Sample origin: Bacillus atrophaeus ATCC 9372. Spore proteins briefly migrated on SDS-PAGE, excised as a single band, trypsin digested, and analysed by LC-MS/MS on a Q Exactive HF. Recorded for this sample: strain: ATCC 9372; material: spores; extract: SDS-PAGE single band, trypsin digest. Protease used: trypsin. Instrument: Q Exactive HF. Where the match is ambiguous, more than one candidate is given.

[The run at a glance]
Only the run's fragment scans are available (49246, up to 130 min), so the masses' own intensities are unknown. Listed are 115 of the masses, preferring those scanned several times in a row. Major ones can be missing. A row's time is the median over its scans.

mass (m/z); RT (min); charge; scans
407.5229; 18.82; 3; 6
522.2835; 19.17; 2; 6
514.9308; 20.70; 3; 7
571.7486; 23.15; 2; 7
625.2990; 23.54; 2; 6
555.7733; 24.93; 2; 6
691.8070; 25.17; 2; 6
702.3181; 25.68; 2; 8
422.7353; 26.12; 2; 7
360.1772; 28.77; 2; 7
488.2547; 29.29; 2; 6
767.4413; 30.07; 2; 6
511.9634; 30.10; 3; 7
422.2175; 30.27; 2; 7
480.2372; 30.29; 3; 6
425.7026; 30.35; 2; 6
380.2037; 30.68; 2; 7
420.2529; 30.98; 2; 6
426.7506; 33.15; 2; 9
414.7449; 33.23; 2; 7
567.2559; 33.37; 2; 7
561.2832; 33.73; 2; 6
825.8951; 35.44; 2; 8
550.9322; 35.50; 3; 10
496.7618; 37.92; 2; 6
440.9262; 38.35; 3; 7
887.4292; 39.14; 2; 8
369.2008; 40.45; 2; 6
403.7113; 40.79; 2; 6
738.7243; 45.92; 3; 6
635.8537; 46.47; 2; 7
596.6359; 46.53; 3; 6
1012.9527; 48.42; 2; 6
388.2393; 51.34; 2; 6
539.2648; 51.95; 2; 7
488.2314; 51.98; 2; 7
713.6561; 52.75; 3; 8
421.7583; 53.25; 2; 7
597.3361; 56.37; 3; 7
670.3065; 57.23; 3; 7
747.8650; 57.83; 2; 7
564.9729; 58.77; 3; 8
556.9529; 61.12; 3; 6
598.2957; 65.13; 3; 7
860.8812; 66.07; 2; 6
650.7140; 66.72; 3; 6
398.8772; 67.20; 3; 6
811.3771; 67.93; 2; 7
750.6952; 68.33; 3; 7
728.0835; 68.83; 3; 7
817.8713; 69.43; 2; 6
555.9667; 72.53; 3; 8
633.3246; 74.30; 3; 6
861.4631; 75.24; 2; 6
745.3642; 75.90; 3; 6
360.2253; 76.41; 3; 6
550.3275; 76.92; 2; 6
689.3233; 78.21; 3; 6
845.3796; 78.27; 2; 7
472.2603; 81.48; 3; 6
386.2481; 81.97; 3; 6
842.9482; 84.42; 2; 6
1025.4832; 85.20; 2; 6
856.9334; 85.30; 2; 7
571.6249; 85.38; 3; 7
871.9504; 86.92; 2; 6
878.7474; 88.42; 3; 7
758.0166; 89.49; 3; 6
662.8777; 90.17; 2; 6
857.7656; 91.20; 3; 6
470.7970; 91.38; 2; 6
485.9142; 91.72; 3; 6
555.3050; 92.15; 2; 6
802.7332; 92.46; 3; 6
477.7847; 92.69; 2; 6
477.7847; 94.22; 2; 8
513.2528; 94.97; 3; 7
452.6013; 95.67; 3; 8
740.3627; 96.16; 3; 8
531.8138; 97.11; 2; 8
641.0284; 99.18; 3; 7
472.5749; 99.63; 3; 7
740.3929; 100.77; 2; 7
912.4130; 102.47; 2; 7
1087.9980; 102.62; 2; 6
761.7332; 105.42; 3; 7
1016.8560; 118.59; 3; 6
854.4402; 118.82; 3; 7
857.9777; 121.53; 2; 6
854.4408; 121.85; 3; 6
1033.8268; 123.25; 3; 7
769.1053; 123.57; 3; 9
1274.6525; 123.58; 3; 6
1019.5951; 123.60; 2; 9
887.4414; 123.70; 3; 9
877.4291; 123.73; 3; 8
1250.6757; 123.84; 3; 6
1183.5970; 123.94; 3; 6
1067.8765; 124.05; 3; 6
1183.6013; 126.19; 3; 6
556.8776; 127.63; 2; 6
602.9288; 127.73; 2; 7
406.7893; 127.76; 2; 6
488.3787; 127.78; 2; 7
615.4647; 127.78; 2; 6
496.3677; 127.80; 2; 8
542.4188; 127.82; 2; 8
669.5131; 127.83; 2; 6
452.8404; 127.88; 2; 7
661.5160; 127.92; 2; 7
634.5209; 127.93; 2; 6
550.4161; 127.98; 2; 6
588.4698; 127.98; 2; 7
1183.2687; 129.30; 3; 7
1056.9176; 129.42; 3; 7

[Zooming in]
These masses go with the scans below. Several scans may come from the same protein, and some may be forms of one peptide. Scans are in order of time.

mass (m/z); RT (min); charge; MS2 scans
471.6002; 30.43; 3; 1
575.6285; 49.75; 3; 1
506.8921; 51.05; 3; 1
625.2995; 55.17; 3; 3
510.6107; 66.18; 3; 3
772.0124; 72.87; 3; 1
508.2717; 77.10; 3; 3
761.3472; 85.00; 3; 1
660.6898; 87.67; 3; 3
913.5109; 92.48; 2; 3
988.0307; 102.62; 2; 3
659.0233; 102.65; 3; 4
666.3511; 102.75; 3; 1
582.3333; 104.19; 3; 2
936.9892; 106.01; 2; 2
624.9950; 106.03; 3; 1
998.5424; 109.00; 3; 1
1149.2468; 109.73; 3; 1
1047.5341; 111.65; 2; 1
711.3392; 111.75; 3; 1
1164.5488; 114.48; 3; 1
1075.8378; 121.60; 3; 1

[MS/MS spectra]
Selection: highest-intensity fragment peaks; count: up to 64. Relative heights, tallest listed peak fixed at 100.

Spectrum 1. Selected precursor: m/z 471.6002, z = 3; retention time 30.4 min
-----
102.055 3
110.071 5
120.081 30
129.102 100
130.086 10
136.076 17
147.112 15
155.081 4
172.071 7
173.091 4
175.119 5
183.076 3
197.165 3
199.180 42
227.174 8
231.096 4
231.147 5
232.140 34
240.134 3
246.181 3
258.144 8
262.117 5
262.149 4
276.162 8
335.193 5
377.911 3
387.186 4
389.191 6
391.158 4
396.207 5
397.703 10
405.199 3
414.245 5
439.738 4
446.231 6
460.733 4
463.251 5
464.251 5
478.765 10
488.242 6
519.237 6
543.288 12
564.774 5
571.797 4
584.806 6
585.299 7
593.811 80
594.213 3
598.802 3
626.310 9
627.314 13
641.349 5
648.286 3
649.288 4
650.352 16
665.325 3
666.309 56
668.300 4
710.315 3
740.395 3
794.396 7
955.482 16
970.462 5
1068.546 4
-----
Interpretation: LITEEKVRPDGR
Confidence: 99%
Protein: Polyribonucleotide nucleotidyltransferase (pnp, A0ABM5LWP3)
Fragment ions: y10++ 593.81; a2 199.18; y2 232.14; y11++ 650.35; y9++ 543.29; y8++ 478.77; b2 227.17; y10-NH3++ 585.30; y10-H2O++ 584.81; y10+++ 396.21; y11-H2O++ 641.35; y7++ 414.25; y1 175.12; y9-NH3 1068.55; EEK internal 387.19; imm. E 102.06

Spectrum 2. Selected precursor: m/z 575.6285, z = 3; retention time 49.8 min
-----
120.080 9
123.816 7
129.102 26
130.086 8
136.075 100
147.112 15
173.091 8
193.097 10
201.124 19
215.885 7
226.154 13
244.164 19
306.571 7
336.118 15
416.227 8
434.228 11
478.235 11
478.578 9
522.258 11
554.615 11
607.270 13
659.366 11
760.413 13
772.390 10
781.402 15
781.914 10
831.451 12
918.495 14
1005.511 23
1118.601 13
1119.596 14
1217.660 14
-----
Interpretation: YGDTAVLSSATASKEPK
Confidence: 99%
Protein: Polyribonucleotide nucleotidyltransferase (pnp, A0ABM5LWP3)
Fragment ions: imm. Y 136.08; y1-H2O 129.10; y10 1005.51; LS internal 201.12; y2 244.16; b3 336.12; y16++ 781.40; y1 147.11; y9 918.50; y12 1217.66; y11 isotope 1119.60; y11 1118.60; y2-H2O 226.15; y7 760.41; b6 607.27; y8 831.45; y6 659.37; a2 193.10; y16-H2O++ 772.39; y8++ 416.23; TA internal 173.09; y1-NH3 130.09

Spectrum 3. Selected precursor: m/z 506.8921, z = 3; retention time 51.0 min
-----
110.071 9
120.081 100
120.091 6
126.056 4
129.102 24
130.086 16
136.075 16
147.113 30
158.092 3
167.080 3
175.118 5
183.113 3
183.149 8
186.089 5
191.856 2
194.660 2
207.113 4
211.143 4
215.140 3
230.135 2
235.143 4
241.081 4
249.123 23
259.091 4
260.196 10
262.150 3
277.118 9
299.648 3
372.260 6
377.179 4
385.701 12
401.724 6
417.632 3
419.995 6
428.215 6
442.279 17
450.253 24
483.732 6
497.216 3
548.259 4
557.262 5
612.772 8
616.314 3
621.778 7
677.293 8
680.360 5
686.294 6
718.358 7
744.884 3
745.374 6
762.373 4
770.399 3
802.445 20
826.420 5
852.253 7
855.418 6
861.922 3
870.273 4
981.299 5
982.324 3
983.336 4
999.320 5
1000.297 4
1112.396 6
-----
Interpretation: FEEEEHDDDIIK
Confidence: 99%
Protein: Polyribonucleotide nucleotidyltransferase (pnp, A0ABM5LWP3)
Fragment ions: imm. F 120.08; y1 147.11; y1-H2O 129.10; a2 249.12; y1-NH3 130.09; y2 260.20; imm. H 110.07; b2 277.12; y11-H2O++ 677.29; y10-H2O++ 612.77; y10++ 621.78; y6 718.36; y7++ 428.22; y11++ 686.29; y8-H2O++ 483.73; y7 855.42; y9++ 557.26; EE-H2O internal 241.08; y9-H2O++ 548.26; EE internal 259.09

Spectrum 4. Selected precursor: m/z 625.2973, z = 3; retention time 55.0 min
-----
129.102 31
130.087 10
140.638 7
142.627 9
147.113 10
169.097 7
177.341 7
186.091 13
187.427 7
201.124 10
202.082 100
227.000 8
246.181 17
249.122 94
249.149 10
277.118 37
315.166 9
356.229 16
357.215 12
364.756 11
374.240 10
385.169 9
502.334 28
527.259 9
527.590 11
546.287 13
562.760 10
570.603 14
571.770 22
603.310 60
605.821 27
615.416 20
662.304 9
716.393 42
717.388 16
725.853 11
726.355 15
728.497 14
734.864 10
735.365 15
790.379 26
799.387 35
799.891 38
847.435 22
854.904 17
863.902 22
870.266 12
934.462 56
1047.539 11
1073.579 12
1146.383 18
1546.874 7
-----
Relative to scan 3, this peptide measures about 355.22 Da heavier. Shared peaks include scan 3's b2 and y1. Moved by the same mass, divided by the ion's charge: scan 3's y2 to 615.42 (y5 here), y6 to 1073.58 (y9 here), y7++ to 605.82 (y10++ here), y9++ to 734.86 (y12++ here), y10++ to 799.39 (y13++ here).
Interpretation: FEEEEHDDDIIKQVK
Confidence: 99%
Protein: Polyribonucleotide nucleotidyltransferase (pnp, A0ABM5LWP3)
Fragment ions: a2 249.12; y13++ isotope 799.89; b2 277.12; y13++ 799.39; y1-H2O 129.10; y4 502.33; y10++ 605.82; y13-H2O++ 790.38; y14++ 863.90; y5 615.42; b9 1146.38; y2 246.18; y14-H2O++ 854.90; y3-H2O 356.23; y12-NH3++ 726.36; y12++ isotope 735.37; y6 728.50; y9 1073.58; y3-NH3 357.22; y12-H2O++ 725.85; y6++ 364.76; y12++ 734.86; y3 374.24; y1 147.11; y1-NH3 130.09
Further peaks fit a co-eluting peptide: SNISMIGPTGSGK (2+, m/z 624.82): b2 202.08; b3 315.17; y6 546.29; y7 603.31; y8 716.39; y9 847.44; y10 934.46

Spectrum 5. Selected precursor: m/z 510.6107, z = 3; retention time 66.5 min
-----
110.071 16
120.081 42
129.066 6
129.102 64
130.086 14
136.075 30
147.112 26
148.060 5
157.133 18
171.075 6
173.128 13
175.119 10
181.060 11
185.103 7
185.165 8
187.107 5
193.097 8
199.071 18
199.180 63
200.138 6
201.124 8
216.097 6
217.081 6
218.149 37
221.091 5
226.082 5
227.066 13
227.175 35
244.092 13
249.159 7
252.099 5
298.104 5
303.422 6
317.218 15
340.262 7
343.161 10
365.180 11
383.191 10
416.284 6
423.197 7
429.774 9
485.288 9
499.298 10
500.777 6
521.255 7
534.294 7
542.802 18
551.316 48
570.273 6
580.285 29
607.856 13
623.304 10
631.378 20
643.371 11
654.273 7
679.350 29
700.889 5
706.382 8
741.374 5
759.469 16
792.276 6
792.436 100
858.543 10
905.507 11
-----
Interpretation: EDAINEVKNTVVAK
Confidence: 99%
Protein: Polyribonucleotide nucleotidyltransferase (pnp, A0ABM5LWP3)
Fragment ions: y1-H2O 129.10; y10++ 551.32; y2 218.15; y1 147.11; y6 631.38; y10-NH3++ 542.80; y7 759.47; y3 317.22; y1-NH3 130.09; b2-H2O 227.07; y11++ 607.86; y12++ 643.37; NEV internal 343.16; y8 858.54; y8++ 429.77; y9-H2O++ 485.29; y2-NH3 201.12; b6-H2O 654.27; y4 416.28; y2-H2O 200.14; a2 217.08; y13++ 700.89; b3-H2O 298.10

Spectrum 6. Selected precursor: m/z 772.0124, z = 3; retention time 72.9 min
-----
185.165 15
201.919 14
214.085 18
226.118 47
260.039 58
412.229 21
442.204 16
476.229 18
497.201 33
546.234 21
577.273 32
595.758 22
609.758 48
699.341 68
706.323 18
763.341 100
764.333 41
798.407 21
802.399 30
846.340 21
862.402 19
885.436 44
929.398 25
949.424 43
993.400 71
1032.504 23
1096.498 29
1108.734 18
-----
Interpretation: FM[Oxidation]HHYNFPQFSVGETGPM[Oxidation]R
Confidence: 99%
Protein: Polyribonucleotide nucleotidyltransferase (pnp, A0ABM5LWP3)
Fragment ions: y7 763.34; b7 993.40; y7-CH4SO 699.34; b9++ 609.76; PQ internal 226.12; y9-CH4SO 885.44; y9 949.42; b7++ 497.20; y5 577.27; y10 1096.50; b7-CH4SO 929.40; y10-CH4SO 1032.50; b6 846.34; y8-CH4SO 798.41; y4-CH4SO 412.23; y8 862.40; y4 476.23; y6 706.32

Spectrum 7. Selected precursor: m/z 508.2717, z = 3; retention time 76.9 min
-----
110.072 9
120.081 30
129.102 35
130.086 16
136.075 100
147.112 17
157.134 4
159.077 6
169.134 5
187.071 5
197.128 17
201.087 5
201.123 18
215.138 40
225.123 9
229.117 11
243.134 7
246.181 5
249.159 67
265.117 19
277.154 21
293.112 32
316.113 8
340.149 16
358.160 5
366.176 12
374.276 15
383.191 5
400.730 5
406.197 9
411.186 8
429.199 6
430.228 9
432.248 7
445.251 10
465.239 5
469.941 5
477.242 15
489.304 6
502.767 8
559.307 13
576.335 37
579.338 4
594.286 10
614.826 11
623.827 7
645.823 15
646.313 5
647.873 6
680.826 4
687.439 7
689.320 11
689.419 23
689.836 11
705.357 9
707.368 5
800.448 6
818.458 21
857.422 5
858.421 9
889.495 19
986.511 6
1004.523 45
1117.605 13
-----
Interpretation: LYEIDAELSDKVK
Confidence: 99%
Protein: Polyribonucleotide nucleotidyltransferase (pnp, A0ABM5LWP3)
Fragment ions: imm. Y 136.08; a2 249.16; y9 1004.52; EI-CO internal 215.14; y5 576.34; y1-H2O 129.10; YE internal 293.11; y6 689.42; b2 277.15; y7 818.46; YE-CO internal 265.12; y8 889.50; LS internal 201.12; y1 147.11; y1-NH3 130.09; EID-H2O internal 340.15; y3 374.28; y10++ 559.31; y10 1117.61; ID internal 229.12; y11-H2O++ 614.83; y8++ 445.25; EI-H2O internal 225.12; SDKV internal 430.23; b3 406.20; DAE internal 316.11; y9++ 502.77; y11++ 623.83; EI internal 243.13; y7-H2O 800.45; EIDA internal 429.20; y4 489.30; y9-H2O 986.51; DA-CO internal 159.08; AE internal 201.09; y2 246.18; DA internal 187.07; y7-H2O++ 400.73; EID internal 358.16

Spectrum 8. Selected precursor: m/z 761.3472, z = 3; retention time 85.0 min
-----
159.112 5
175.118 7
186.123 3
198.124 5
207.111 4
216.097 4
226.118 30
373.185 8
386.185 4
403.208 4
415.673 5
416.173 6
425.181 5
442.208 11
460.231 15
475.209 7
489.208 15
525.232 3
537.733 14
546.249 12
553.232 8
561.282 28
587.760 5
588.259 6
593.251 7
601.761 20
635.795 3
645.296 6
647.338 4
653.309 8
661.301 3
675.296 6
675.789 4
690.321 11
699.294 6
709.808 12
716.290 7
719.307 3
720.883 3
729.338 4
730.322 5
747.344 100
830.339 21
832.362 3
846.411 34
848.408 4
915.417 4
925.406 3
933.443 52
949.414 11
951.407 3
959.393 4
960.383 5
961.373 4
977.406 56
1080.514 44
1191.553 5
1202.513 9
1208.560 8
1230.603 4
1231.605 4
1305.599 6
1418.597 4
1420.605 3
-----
Interpretation: FMHHYNFPQFSVGETGPMR
Confidence: 99%
Protein: Polyribonucleotide nucleotidyltransferase (pnp, A0ABM5LWP3)
Fragment ions: y7 747.34; b7 977.41; y9 933.44; y10 1080.51; y8 846.41; PQ internal 226.12; y5 561.28; b6 830.34; b9++ 601.76; b7++ 489.21; y4 460.23; b8++ 537.73; b11-H2O++ 709.81; a7 949.41; y6 690.32; b9 1202.51; FPQ internal 373.19; y11 1208.56; b4 553.23; y12++ 653.31; y1 175.12; b9-NH3++ 593.25; b5 716.29; b10++ 675.30; b3 416.17; b6++ 415.67; y11-NH3 1191.55; b7-NH3 960.38; PQ-CO internal 198.12; YNF internal 425.18; y7-NH3 730.32; y3 403.21; b11-H2O 1418.60; y7-H2O 729.34; b7-H2O 959.39; y3-NH3 386.19

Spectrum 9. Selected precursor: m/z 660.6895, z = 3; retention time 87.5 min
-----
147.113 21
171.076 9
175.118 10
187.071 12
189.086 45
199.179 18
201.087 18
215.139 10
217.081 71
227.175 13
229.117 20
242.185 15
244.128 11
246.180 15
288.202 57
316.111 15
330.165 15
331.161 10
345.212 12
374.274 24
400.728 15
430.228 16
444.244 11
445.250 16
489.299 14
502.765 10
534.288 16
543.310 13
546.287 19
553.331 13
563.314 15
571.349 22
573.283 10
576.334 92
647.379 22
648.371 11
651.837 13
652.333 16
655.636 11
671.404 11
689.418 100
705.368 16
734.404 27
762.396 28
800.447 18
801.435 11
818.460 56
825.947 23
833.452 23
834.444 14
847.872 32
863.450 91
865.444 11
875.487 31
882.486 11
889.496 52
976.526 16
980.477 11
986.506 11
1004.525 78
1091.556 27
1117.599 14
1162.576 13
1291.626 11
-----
Compared with scan 7, this peptide measures about 457.25 Da heavier. Recurring here: that scan's y5, y6, y7, y8, y8++, y9, y9++ and y10. Moved by the same mass: that scan's b2 to 734.40 (b6 here), b3 to 863.45 (b7 here).
Interpretation: SEIKLYEIDAELSDKVK
Confidence: 99%
Protein: Polyribonucleotide nucleotidyltransferase (pnp, A0ABM5LWP3)
Fragment ions: y6 689.42; y5 576.33; b7 863.45; y9 1004.53; b2 217.08; y7 818.46; y8 889.50; a2 189.09; b9 1091.56; b6 734.40; y3 374.27; y14++ 825.95; b5 571.35; y1 147.11; ID internal 229.12; b9++ 546.29; AE internal 201.09; y7-H2O 800.45; KLYE internal 534.29; b8 976.53; y12++ 705.37; y8++ 445.25; SDKV internal 430.23; b3 330.17; y2 246.18; y7-H2O++ 400.73; IK internal 242.19; DAE internal 316.11; y4 489.30; y10 1117.60; b10 1162.58; b5-H2O 553.33; DA internal 187.07; y6++ 345.21; LSDK internal 444.24; b11 1291.63; y6-H2O 671.40; y7-NH3 801.44; y15++ 882.49; DK internal 244.13; y9-H2O 986.51; y9++ 502.77; b10-NH3++ 573.28; SDK internal 331.16

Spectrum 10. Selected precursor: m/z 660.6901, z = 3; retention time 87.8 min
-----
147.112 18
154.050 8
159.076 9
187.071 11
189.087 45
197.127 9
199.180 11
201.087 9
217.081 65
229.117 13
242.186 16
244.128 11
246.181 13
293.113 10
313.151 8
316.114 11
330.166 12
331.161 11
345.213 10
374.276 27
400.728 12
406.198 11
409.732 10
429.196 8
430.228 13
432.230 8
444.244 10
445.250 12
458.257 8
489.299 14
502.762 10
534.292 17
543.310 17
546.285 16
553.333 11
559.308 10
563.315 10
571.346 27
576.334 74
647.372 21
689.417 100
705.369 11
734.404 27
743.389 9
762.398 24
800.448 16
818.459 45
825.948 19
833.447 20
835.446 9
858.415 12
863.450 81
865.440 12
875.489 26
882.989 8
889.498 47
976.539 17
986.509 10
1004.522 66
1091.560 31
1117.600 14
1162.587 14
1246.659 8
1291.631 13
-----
The same precursor as scan 9 and at about the same time. Recurring here: scan 9's y7, y8, y8++, y9, y9++, y10, y12++ and y14++.
Interpretation: SEIKLYEIDAELSDKVK
Confidence: 99%
Protein: Polyribonucleotide nucleotidyltransferase (pnp, A0ABM5LWP3)
Fragment ions: y6 689.42; b7 863.45; y5 576.33; y9 1004.52; b2 217.08; y8 889.50; y7 818.46; a2 189.09; b9 1091.56; b6 734.40; y3 374.28; b5 571.35; y14++ 825.95; y1 147.11; b8 976.54; KLYE internal 534.29; y7-H2O 800.45; IK internal 242.19; b9++ 546.29; b10 1162.59; y10 1117.60; y4 489.30; SDKV internal 430.23; b11 1291.63; y2 246.18; ID internal 229.12; b3 330.17; y8++ 445.25; y7-H2O++ 400.73; LYE internal 406.20; DA internal 187.07; DAE internal 316.11; y12++ 705.37; DK internal 244.13; SDK internal 331.16; b5-H2O 553.33; y10++ 559.31; LSDK internal 444.24; y9++ 502.76; y7++ 409.73; YE internal 293.11; y9-H2O 986.51; y6++ 345.21; AE internal 201.09; DA-CO internal 159.08; SDK-H2O internal 313.15; b4 458.26; b7++ 432.23; EIDA internal 429.20; y11 1246.66

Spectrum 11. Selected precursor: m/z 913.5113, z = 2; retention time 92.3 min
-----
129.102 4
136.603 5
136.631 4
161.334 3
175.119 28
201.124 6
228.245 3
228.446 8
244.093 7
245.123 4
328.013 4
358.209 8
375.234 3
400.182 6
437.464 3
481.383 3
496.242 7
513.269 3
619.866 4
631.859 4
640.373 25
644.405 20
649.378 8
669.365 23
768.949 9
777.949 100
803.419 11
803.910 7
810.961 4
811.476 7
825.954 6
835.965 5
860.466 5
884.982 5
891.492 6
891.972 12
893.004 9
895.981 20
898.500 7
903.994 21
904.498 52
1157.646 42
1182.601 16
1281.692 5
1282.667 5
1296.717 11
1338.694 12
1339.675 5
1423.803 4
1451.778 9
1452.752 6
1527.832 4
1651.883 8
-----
Interpretation: GVDQIRPLSSEVGILSR
Confidence: 99%
Protein: Polyribonucleotide nucleotidyltransferase (pnp, A0ABM5LWP3)
Fragment ions: y14++ 777.95; precursor-H2O++ 904.50; y11 1157.65; y1 175.12; b6 669.37; y6 644.41; b11 1182.60; b13 1338.69; y12-NH3 1296.72; b14 1451.78; y14-H2O++ 768.95; b16 1651.88; y3-NH3 358.21; DQ internal 244.09; b5-NH3 496.24; LS internal 201.12; b4 400.18; b12 1281.69; y16++ 884.98; y2-NH3 245.12; a2 129.10; b5 513.27; y3 375.23

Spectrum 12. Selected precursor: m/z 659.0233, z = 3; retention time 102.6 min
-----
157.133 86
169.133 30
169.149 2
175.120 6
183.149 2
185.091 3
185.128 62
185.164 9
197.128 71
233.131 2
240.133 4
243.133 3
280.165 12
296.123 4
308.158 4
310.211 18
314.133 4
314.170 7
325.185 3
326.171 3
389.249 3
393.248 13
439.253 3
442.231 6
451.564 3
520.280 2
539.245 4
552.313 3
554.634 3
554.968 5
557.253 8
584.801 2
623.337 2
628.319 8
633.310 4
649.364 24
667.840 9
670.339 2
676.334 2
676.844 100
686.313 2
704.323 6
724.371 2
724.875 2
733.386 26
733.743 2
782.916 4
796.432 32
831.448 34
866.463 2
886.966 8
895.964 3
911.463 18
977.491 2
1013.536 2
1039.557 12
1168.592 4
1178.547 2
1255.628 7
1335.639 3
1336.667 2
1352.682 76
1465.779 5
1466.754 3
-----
Interpretation: ALEPVIPSEKDFPYTIR
Confidence: 99%
Protein: Polyribonucleotide nucleotidyltransferase (pnp, A0ABM5LWP3)
Fragment ions: y11++ 676.84; a2 157.13; y11 1352.68; PV internal 197.13; b2 185.13; y14++ 831.45; y6 796.43; PV-CO internal 169.13; y12++ 733.39; y5 649.36; PVI internal 310.21; y7 911.46; y8 1039.56; y11-H2O++ 667.84; y15-H2O++ 886.97; y10++ 628.32; PSEKD internal 557.25; y10 1255.63; b3 314.17; PSEKDF internal 704.32; y1 175.12; PSEK internal 442.23; y12 1465.78; y14+++ isotope 554.97; y9 1168.59; PSE-H2O internal 296.12; PSE internal 314.13; y13++ 782.92; EPV-H2O internal 308.16; y3 389.25; y14+++ 554.63; y4 552.31; y15++ 895.96; PS internal 185.09; EPV internal 326.17; y5++ 325.19; LEPV internal 439.25; LE internal 243.13; y8++ 520.28; y12-NH3++ 724.88; y9++ 584.80; PVIPSE internal 623.34

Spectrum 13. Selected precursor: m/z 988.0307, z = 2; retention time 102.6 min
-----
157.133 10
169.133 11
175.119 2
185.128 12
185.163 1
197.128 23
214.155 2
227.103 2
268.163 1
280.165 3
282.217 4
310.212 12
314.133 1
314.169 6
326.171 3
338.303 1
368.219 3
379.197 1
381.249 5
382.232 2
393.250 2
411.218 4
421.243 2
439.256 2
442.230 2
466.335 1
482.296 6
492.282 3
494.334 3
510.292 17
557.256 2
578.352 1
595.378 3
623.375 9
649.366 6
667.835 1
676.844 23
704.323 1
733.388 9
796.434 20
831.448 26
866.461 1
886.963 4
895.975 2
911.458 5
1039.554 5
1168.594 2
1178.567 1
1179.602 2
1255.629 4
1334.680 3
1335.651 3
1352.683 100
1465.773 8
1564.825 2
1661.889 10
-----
Same neutral mass as scan 12, at another charge and at about the same time. The peaks in common include scan 12's y9, y10, y11, y11++, y12, y12++, y14++ and y15++.
Interpretation: ALEPVIPSEKDFPYTIR
Confidence: 99%
Protein: Polyribonucleotide nucleotidyltransferase (pnp, A0ABM5LWP3)
Fragment ions: y11 1352.68; y14++ 831.45; PV internal 197.13; y11++ 676.84; y6 796.43; b5 510.29; b2 185.13; PVI internal 310.21; PV-CO internal 169.13; a2 157.13; y14 1661.89; y12++ 733.39; b6 623.38; y12 1465.77; y5 649.37; b3 314.17; a5 482.30; y7 911.46; y8 1039.55; y15-H2O++ 886.96; y10 1255.63; a6 595.38; EPV internal 326.17; y11-NH3 1335.65; b5-H2O 492.28; y11-H2O 1334.68; y1 175.12; LEPV internal 439.26; y15++ 895.98; y13 1564.83; EP internal 227.10; y9 1168.59; PSEK internal 442.23; PSEKD internal 557.26; PSEKDF internal 704.32; y11-H2O++ 667.84; PSE internal 314.13

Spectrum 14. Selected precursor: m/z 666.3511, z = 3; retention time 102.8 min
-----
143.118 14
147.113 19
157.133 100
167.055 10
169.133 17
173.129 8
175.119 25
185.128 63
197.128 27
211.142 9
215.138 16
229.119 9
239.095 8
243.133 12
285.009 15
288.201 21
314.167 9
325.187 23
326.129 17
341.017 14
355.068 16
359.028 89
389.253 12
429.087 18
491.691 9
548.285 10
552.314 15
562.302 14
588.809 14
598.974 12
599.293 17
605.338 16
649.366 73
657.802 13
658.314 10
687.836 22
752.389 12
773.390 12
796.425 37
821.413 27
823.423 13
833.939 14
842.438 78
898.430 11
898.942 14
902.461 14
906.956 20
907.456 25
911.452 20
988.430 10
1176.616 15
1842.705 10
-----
Relative to scan 12, this peptide measures about 21.98 Da heavier. The peaks in common include scan 12's b3, y1, y3, y4, y5, y5++, y6 and y7. Moved by the same mass, divided by the ion's charge: that scan's y11++ to 687.84, y14++ to 842.44, y15++ to 906.96.
Interpretation: ALEPVIPSEKDFPYTIR and a sodium ion in place of a proton (+21.982 Da), position not fixed by the fragments
Confidence: 90%
Protein: Polyribonucleotide nucleotidyltransferase (pnp, A0ABM5LWP3)
Fragment ions: a2 157.13; y14++ 842.44; y5 649.37; b2 185.13; y6 796.43; PV internal 197.13; y15++ isotope 907.46; y1 175.12; y5++ 325.19; y11++ 687.84; y2 288.20; y15++ 906.96; y7 911.45; PV-CO internal 169.13; TI internal 215.14; y4 552.31; LE internal 243.13; y3 389.25; b3 314.17; IP internal 211.14

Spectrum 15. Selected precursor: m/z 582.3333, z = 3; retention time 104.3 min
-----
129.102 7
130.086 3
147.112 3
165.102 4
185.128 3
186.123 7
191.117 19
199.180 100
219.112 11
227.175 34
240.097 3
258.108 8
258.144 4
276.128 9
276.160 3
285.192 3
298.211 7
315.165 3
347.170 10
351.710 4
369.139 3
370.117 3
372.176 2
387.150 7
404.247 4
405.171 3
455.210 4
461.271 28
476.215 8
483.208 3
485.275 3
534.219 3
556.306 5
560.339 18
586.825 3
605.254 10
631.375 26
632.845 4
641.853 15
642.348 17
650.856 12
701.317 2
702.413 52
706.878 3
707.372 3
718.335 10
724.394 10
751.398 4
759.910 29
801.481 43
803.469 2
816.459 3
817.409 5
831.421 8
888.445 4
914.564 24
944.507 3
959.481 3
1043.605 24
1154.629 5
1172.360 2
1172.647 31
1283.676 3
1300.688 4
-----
Interpretation: LIAFQEEIVAAVGKEK
Confidence: 99%
Protein: Polyribonucleotide nucleotidyltransferase (pnp, A0ABM5LWP3)
Fragment ions: a2 199.18; y7 702.41; y8 801.48; b2 227.18; y11 1172.65; y14++ 759.91; y4 461.27; y6 631.38; y9 914.56; y10 1043.61; AF-CO internal 191.12; y5 560.34; y12-NH3++ 642.35; y12-H2O++ 641.85; y12++ 650.86; AF internal 219.11; AFQ internal 347.17; y13++ 724.39; QE internal 258.11; AFQE internal 476.22; b7 831.42; y1-H2O 129.10; b3 298.21; QEE internal 387.15; GK internal 186.12; b5-NH3 556.31; y11-H2O 1154.63; y3 404.25; y2-H2O 258.14; y14-NH3++ 751.40; y7++ 351.71; y12-NH3 1283.68; b8 944.51; y11++ 586.83; y1 147.11; VGK internal 285.19; y15++ 816.46; QE-H2O internal 240.10; FQEE internal 534.22; QEE-H2O internal 369.14; IA internal 185.13; GKE internal 315.17; y1-NH3 130.09; EEI internal 372.18

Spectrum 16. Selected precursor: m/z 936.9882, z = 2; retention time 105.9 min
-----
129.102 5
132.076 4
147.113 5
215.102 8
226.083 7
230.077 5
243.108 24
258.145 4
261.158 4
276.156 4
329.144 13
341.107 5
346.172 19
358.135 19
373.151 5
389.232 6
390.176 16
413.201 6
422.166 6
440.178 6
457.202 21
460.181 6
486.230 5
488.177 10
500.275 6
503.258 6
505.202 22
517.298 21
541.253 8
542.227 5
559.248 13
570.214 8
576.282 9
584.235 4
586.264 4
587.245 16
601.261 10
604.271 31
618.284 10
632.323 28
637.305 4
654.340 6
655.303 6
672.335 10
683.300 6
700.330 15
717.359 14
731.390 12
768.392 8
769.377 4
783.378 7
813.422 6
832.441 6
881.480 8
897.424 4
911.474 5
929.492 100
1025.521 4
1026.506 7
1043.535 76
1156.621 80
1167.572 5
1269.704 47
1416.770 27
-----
Interpretation: VDNQFIINPTVDQLEK
Confidence: 99%
Protein: Polyribonucleotide nucleotidyltransferase (pnp, A0ABM5LWP3)
Fragment ions: y8 929.49; y10 1156.62; y9 1043.54; y11 1269.70; b5 604.27; y5 632.32; y12 1416.77; NQ internal 243.11; DNQF internal 505.20; b4 457.20; y4 517.30; DNQ internal 358.14; b5-NH3 587.25; NQF internal 390.18; b6-NH3 700.33; b6 717.36; b3 329.14; y6 731.39; b2 215.10; y9-NH3 1026.51; b4-NH3 440.18; y7 832.44; y4-NH3 500.28; b7-NH3 813.42; NQFI internal 503.26; PTVD internal 413.20; y1 147.11; y8-H2O 911.47; y1-H2O 129.10; DN internal 230.08; y2 276.16; y2-H2O 258.15; b5-H2O 586.26; y9-H2O 1025.52; FI internal 261.16

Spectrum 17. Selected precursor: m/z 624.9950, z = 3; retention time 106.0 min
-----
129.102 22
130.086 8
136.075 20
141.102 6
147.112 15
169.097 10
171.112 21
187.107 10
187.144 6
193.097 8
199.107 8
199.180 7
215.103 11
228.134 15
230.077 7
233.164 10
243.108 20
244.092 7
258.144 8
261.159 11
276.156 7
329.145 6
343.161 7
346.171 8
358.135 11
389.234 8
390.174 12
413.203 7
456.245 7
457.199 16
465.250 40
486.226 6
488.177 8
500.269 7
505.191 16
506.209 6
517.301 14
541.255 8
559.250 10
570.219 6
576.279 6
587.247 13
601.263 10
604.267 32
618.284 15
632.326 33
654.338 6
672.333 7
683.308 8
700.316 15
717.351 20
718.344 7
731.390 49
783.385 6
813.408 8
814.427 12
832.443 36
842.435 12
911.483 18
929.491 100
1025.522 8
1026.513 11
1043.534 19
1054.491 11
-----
The same neutral mass as scan 16, in a different charge state and at about the same time. Recurring here: scan 16's y1, y2, y4, y5, y6, y7, y8 and y9.
Interpretation: VDNQFIINPTVDQLEK
Confidence: 99%
Protein: Polyribonucleotide nucleotidyltransferase (pnp, A0ABM5LWP3)
Fragment ions: y8 929.49; y6 731.39; y8++ 465.25; y7 832.44; y5 632.33; b5 604.27; y1-H2O 129.10; PT-CO internal 171.11; b6 717.35; NQ internal 243.11; y9 1043.53; y8-H2O 911.48; b4 457.20; IN internal 228.13; y1 147.11; b6-NH3 700.32; y4 517.30; b5-NH3 587.25; NQF internal 390.17; y7-H2O 814.43; FI internal 261.16; DNQ internal 358.14; y9-NH3 1026.51; b2 215.10; a2 187.11; FI-CO internal 233.16; y3 389.23; y1-NH3 130.09; y9-H2O 1025.52; b7-NH3 813.41; PT internal 199.11; y2-H2O 258.14; y2 276.16; DQ internal 244.09; PTVD internal 413.20; y8-H2O++ 456.25; DN internal 230.08; VDQ internal 343.16; y4-NH3 500.27; b3 329.15; a5 576.28

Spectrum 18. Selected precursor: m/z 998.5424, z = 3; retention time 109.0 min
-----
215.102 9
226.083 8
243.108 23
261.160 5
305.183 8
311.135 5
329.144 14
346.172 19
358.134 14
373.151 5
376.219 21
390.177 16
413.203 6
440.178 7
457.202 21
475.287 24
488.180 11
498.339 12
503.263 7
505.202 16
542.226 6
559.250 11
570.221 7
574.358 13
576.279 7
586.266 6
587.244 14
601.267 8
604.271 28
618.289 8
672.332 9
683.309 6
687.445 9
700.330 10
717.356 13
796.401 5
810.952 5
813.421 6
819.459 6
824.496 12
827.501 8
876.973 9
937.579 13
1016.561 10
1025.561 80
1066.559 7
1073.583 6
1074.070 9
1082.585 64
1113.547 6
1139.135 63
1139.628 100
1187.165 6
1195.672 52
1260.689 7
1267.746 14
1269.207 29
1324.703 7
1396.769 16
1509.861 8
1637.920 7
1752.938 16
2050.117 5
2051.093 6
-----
Relative to scan 17, this peptide measures about 1120.64 Da heavier. Recurring here: scan 17's b2, b3, b4, b5 and b6. Moved by the same mass: that scan's y1 to 1267.75 (y12 here), y2 to 1396.77 (y13 here), y3 to 1509.86 (y14 here), y4 to 1637.92 (y15 here), y5 to 1752.94 (y16 here).
Interpretation: VDNQFIINPTVDQLEKSDIHLVVAGTK
Confidence: 90%
Protein: Polyribonucleotide nucleotidyltransferase (pnp, A0ABM5LWP3)
Fragment ions: y11 1139.63; y19++ 1025.56; y20++ 1082.59; y21++ 1139.14; y22++ 1195.67; y23++ 1269.21; b5 604.27; y5 475.29; NQ internal 243.11; b4 457.20; y4 376.22; DNQF internal 505.20; y13 1396.77; y16 1752.94; NQF internal 390.18; b3 329.14; y12 1267.75; DNQ internal 358.13; b5-NH3 587.24; y6 574.36; b6 717.36; y9 937.58; y8 824.50; b6-NH3 700.33; y19-H2O++ 1016.56; y7 687.45; y20-NH3++ 1074.07; b2 215.10; y16++ 876.97; y14 1509.86; y3 305.18; y15 1637.92; y23-NH3++ 1260.69; b4-NH3 440.18; NQFI internal 503.26; y24-NH3++ 1324.70; a5 576.28; PTVD internal 413.20; y20-H2O++ 1073.58; b5-H2O 586.27; y22-NH3++ 1187.17; y15++ 819.46; b7-NH3 813.42; y15-NH3++ 810.95; b3-H2O 311.14; FI internal 261.16; y19 2050.12

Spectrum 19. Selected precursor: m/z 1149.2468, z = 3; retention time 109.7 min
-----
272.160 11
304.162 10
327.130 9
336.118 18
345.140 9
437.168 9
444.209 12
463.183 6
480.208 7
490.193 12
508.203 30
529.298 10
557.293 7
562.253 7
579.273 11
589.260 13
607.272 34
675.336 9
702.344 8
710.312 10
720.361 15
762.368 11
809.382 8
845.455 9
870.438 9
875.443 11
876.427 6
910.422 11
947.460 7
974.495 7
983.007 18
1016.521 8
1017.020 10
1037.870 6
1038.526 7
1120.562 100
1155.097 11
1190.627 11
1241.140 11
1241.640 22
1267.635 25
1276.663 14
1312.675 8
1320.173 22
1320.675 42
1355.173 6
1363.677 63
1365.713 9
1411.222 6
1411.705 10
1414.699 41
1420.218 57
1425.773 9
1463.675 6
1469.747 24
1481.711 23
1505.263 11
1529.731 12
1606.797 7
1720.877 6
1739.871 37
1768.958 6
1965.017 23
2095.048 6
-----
Relative to scan 2, the neutral mass is about 1720.85 Da heavier. Recurring here: scan 2's b3 and b6. Shifted by that mass, divided by the ion's charge: scan 2's y2 to 1965.02 (y16 here), y8++ to 1276.66 (y22++ here).
Interpretation: YGDTAVLSSATASKEPKPLDFFPLTVNYEER
Confidence: 99%
Protein: Polyribonucleotide nucleotidyltransferase (pnp, A0ABM5LWP3)
Fragment ions: y9 1120.56; y24++ 1363.68; y25++ 1420.22; y23++ isotope 1320.68; y11 1414.70; y14 1739.87; b6 607.27; b5 508.20; y10 1267.64; y26++ 1469.75; y16 1965.02; b15 1481.71; y21++ isotope 1241.64; y23++ 1320.17; b3 336.12; y16++ 983.01; b7 720.36; y22++ 1276.66; b6-H2O 589.26; b5-H2O 490.19; y12 1529.73; y19++ 1155.10; TAV internal 272.16; y21++ 1241.14; y27++ 1505.26; y20++ 1190.63; y7 910.42; b20++ isotope 1017.02; y2 304.16; y5 710.31; y25-NH3++ 1411.71; b4 437.17; y14++ 870.44; GDTA internal 345.14; y6 809.38; b20++ 1016.52; b7-H2O 702.34; y16-NH3++ 974.50; a5 480.21; y17-H2O++ 1038.53; b10-H2O 947.46; y25-H2O++ 1411.22; y24-NH3++ 1355.17

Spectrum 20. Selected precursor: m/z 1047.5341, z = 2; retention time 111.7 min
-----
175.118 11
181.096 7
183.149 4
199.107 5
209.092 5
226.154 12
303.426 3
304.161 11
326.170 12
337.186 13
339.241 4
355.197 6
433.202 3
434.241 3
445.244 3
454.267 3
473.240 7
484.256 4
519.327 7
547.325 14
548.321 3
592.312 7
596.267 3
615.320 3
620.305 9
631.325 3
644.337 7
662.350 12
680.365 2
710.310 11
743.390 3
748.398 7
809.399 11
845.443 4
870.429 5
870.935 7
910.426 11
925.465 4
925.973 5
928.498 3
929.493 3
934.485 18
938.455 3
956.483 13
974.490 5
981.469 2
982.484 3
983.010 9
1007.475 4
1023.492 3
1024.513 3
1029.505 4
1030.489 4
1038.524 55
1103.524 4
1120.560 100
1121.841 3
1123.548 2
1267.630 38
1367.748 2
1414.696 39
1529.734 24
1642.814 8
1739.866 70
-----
Compared with scan 19, the neutral mass is about 1351.66 Da lighter. Shared peaks include scan 19's y7, y9, y10, y11, y12, y14, y14++ and y16++.
Interpretation: EPKPLDFFPLTVNYEER
Confidence: 99%
Protein: Polyribonucleotide nucleotidyltransferase (pnp, A0ABM5LWP3)
Fragment ions: y9 1120.56; y14 1739.87; precursor-H2O++ 1038.52; y11 1414.70; y10 1267.63; y12 1529.73; y15++ 934.49; b5-H2O 547.33; b8-H2O 956.48; b3-H2O 337.19; b6-H2O 662.35; PLD internal 326.17; PK internal 226.15; y5 710.31; y7 910.43; y2 304.16; y1 175.12; y16++ 983.01; PLDFF internal 620.31; y13 1642.81; PLDF internal 473.24; y14++ isotope 870.94; b3 355.20; b2-H2O 209.09; b8 974.49; a2 199.11; y15-NH3++ 925.97; y14++ 870.43; y15-H2O++ 925.47; y9-NH3 1103.52; KPL internal 339.24; y4 596.27; KPLD internal 454.27; y8 1023.49; b4-H2O 434.24; y3 433.20; b6 680.37

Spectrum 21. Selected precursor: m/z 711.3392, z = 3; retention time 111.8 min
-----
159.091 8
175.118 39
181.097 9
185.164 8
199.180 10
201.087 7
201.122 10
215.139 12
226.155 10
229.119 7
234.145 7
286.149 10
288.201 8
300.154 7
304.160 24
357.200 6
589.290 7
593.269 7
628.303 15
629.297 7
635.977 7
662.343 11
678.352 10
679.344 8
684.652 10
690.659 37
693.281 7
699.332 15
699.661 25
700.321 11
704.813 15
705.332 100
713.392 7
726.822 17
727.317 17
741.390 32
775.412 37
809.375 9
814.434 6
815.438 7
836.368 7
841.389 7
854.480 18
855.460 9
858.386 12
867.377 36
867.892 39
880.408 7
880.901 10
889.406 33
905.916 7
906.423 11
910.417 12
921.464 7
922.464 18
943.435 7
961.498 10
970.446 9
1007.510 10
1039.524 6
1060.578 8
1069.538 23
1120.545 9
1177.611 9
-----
Interpretation: EPKPLDFFPLTVNYEER, carrying a calcium ion in place of two protons (+37.947 Da) at an undetermined site
Confidence: 40%
Close rivals: none of these (prob. 60%)
Protein: Polyribonucleotide nucleotidyltransferase (pnp, A0ABM5LWP3), if the peptide is right
Fragment ions: precursor-H2O+++ 705.33; y1 175.12; y14++ 889.41; y2 304.16; y11-NH3++ 699.33; y7 910.42; b15-H2O++ isotope 906.42; y14-NH3++ 880.90; y2-H2O 286.15; y6 809.38; y9 1120.55; b16-H2O++ 970.45; y14-H2O++ 880.41; y5-NH3 693.28; b15-H2O++ 905.92; b14-H2O++ 841.39; y14+++ 593.27

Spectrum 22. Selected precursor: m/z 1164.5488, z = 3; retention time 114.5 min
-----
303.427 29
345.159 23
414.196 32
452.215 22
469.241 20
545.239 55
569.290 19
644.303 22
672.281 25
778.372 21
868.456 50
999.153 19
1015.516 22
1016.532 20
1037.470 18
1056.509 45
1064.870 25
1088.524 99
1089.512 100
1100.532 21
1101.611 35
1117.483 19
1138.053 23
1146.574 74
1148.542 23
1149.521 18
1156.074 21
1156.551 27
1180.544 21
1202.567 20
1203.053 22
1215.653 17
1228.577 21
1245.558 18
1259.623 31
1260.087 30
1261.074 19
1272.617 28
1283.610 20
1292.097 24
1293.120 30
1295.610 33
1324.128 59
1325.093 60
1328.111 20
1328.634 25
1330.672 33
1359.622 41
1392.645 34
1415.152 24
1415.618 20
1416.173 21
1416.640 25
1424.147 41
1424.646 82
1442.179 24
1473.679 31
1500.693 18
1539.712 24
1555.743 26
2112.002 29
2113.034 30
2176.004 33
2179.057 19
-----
Interpretation: DAINMVEAGADEVPEETM[Oxidation]LEAIMFGHEEIKR picked at isotope +1
Confidence: 90%
Protein: Polyribonucleotide nucleotidyltransferase (pnp, A0ABM5LWP3)
Fragment ions: y18++ 1088.52; y25++ isotope 1424.65; y9 1146.57; y23++ 1324.13; b5 545.24; y7 868.46; y24++ 1359.62; y25++ 1424.15; y11 1330.67; y22++ 1295.61; y18 2176.00; b4 414.20; y26++ 1473.68; y10 1259.62; y21++ 1260.09; y25-H2O++ 1415.15; y19++ 1138.05; NMV internal 345.16; y8 1015.52; b6 644.30; y25-NH3++ 1415.62; y20++ 1202.57

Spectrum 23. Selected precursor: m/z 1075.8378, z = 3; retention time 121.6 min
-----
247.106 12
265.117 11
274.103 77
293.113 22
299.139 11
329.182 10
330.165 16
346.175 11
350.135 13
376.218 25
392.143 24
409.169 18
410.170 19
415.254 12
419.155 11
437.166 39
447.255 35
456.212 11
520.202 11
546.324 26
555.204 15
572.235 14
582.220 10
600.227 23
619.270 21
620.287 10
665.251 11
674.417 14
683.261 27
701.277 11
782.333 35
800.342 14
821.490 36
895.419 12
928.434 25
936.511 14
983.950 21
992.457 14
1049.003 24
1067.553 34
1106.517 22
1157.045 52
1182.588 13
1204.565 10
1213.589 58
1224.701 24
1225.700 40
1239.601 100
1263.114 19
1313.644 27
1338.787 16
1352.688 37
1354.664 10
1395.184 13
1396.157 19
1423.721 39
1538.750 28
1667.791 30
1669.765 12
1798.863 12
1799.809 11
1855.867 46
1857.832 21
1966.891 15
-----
Interpretation: SGEYYTVLTDIQGMEDALGDMDFKVAGTAK
Confidence: 99%
Protein: Polyribonucleotide nucleotidyltransferase (pnp, A0ABM5LWP3)
Fragment ions: y12 1239.60; b3 274.10; y23++ 1213.59; y22++ 1157.05; y18 1855.87; b4 437.17; y14 1423.72; y13 1352.69; y8 821.49; y5 447.26; b7-H2O 782.33; y10 1067.55; y16 1667.79; y15 1538.75; y25++ 1313.64; b6-H2O 683.26; y6 546.32; y4 376.22; y18++ 928.43; y20++ 1049.00; b5 600.23; y21++ 1106.52; EY internal 293.11; y19-NH3++ 983.95; y24++ 1263.11; a4 409.17; LTD internal 330.17; y19-NH3 1966.89; y7 674.42; y19++ 992.46; b7 800.34; a5 572.24; y9 936.51; GEY internal 350.14; y26++ 1395.18; y11 1182.59; TVLT internal 415.25; b8-H2O 895.42; YT-H2O internal 247.11; b4-H2O 419.16; b6 701.28; YT internal 265.12; y23-H2O++ 1204.57; b5-H2O 582.22; VAGT internal 329.18

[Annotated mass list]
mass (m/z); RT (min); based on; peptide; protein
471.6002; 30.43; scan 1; LITEEKVRPDGR; pnp
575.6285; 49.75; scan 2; YGDTAVLSSATASKEPK; pnp
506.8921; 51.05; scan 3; FEEEEHDDDIIK; pnp
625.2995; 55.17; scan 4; FEEEEHDDDIIKQVK; pnp
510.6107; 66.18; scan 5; EDAINEVKNTVVAK; pnp
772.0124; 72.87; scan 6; FM[Oxidation]HHYNFPQFSVGETGPM[Oxidation]R; pnp
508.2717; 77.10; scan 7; LYEIDAELSDKVK; pnp
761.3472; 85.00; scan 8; FMHHYNFPQFSVGETGPMR; pnp
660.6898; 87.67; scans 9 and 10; SEIKLYEIDAELSDKVK; pnp
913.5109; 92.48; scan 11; GVDQIRPLSSEVGILSR; pnp
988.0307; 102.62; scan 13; ALEPVIPSEKDFPYTIR; pnp
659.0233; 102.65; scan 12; ALEPVIPSEKDFPYTIR; pnp
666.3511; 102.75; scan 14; ALEPVIPSEKDFPYTIR plus a sodium ion in place of a proton (+21.982 Da), site not determined; pnp
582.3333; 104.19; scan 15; LIAFQEEIVAAVGKEK; pnp
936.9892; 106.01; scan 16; VDNQFIINPTVDQLEK; pnp
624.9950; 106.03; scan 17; VDNQFIINPTVDQLEK; pnp
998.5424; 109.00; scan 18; VDNQFIINPTVDQLEKSDIHLVVAGTK; pnp
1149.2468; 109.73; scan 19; YGDTAVLSSATASKEPKPLDFFPLTVNYEER; pnp
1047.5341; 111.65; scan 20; EPKPLDFFPLTVNYEER; pnp
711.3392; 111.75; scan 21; EPKPLDFFPLTVNYEER with a calcium ion in place of two protons (+37.947 Da); the site is not settled (only a guess); pnp, if the peptide is right
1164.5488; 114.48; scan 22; DAINMVEAGADEVPEETM[Oxidation]LEAIMFGHEEIKR picked at isotope +1; pnp
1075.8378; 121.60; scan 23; SGEYYTVLTDIQGMEDALGDMDFKVAGTAK; pnp

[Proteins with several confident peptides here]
- Scans 1, 2, 3, 4, 5, 6, 7, 8, 9, 10, 11, 12, 13, 14, 15, 16, 17, 18, 19, 20, 22 and 23: 17 peptides of Polyribonucleotide nucleotidyltransferase (pnp, A0ABM5LWP3). These scans cover residues 36-66, 157-247, 267-295, 309-337, 377-395, 411-427 and 472-501 of its 705 residues. Scan 21 may belong here too.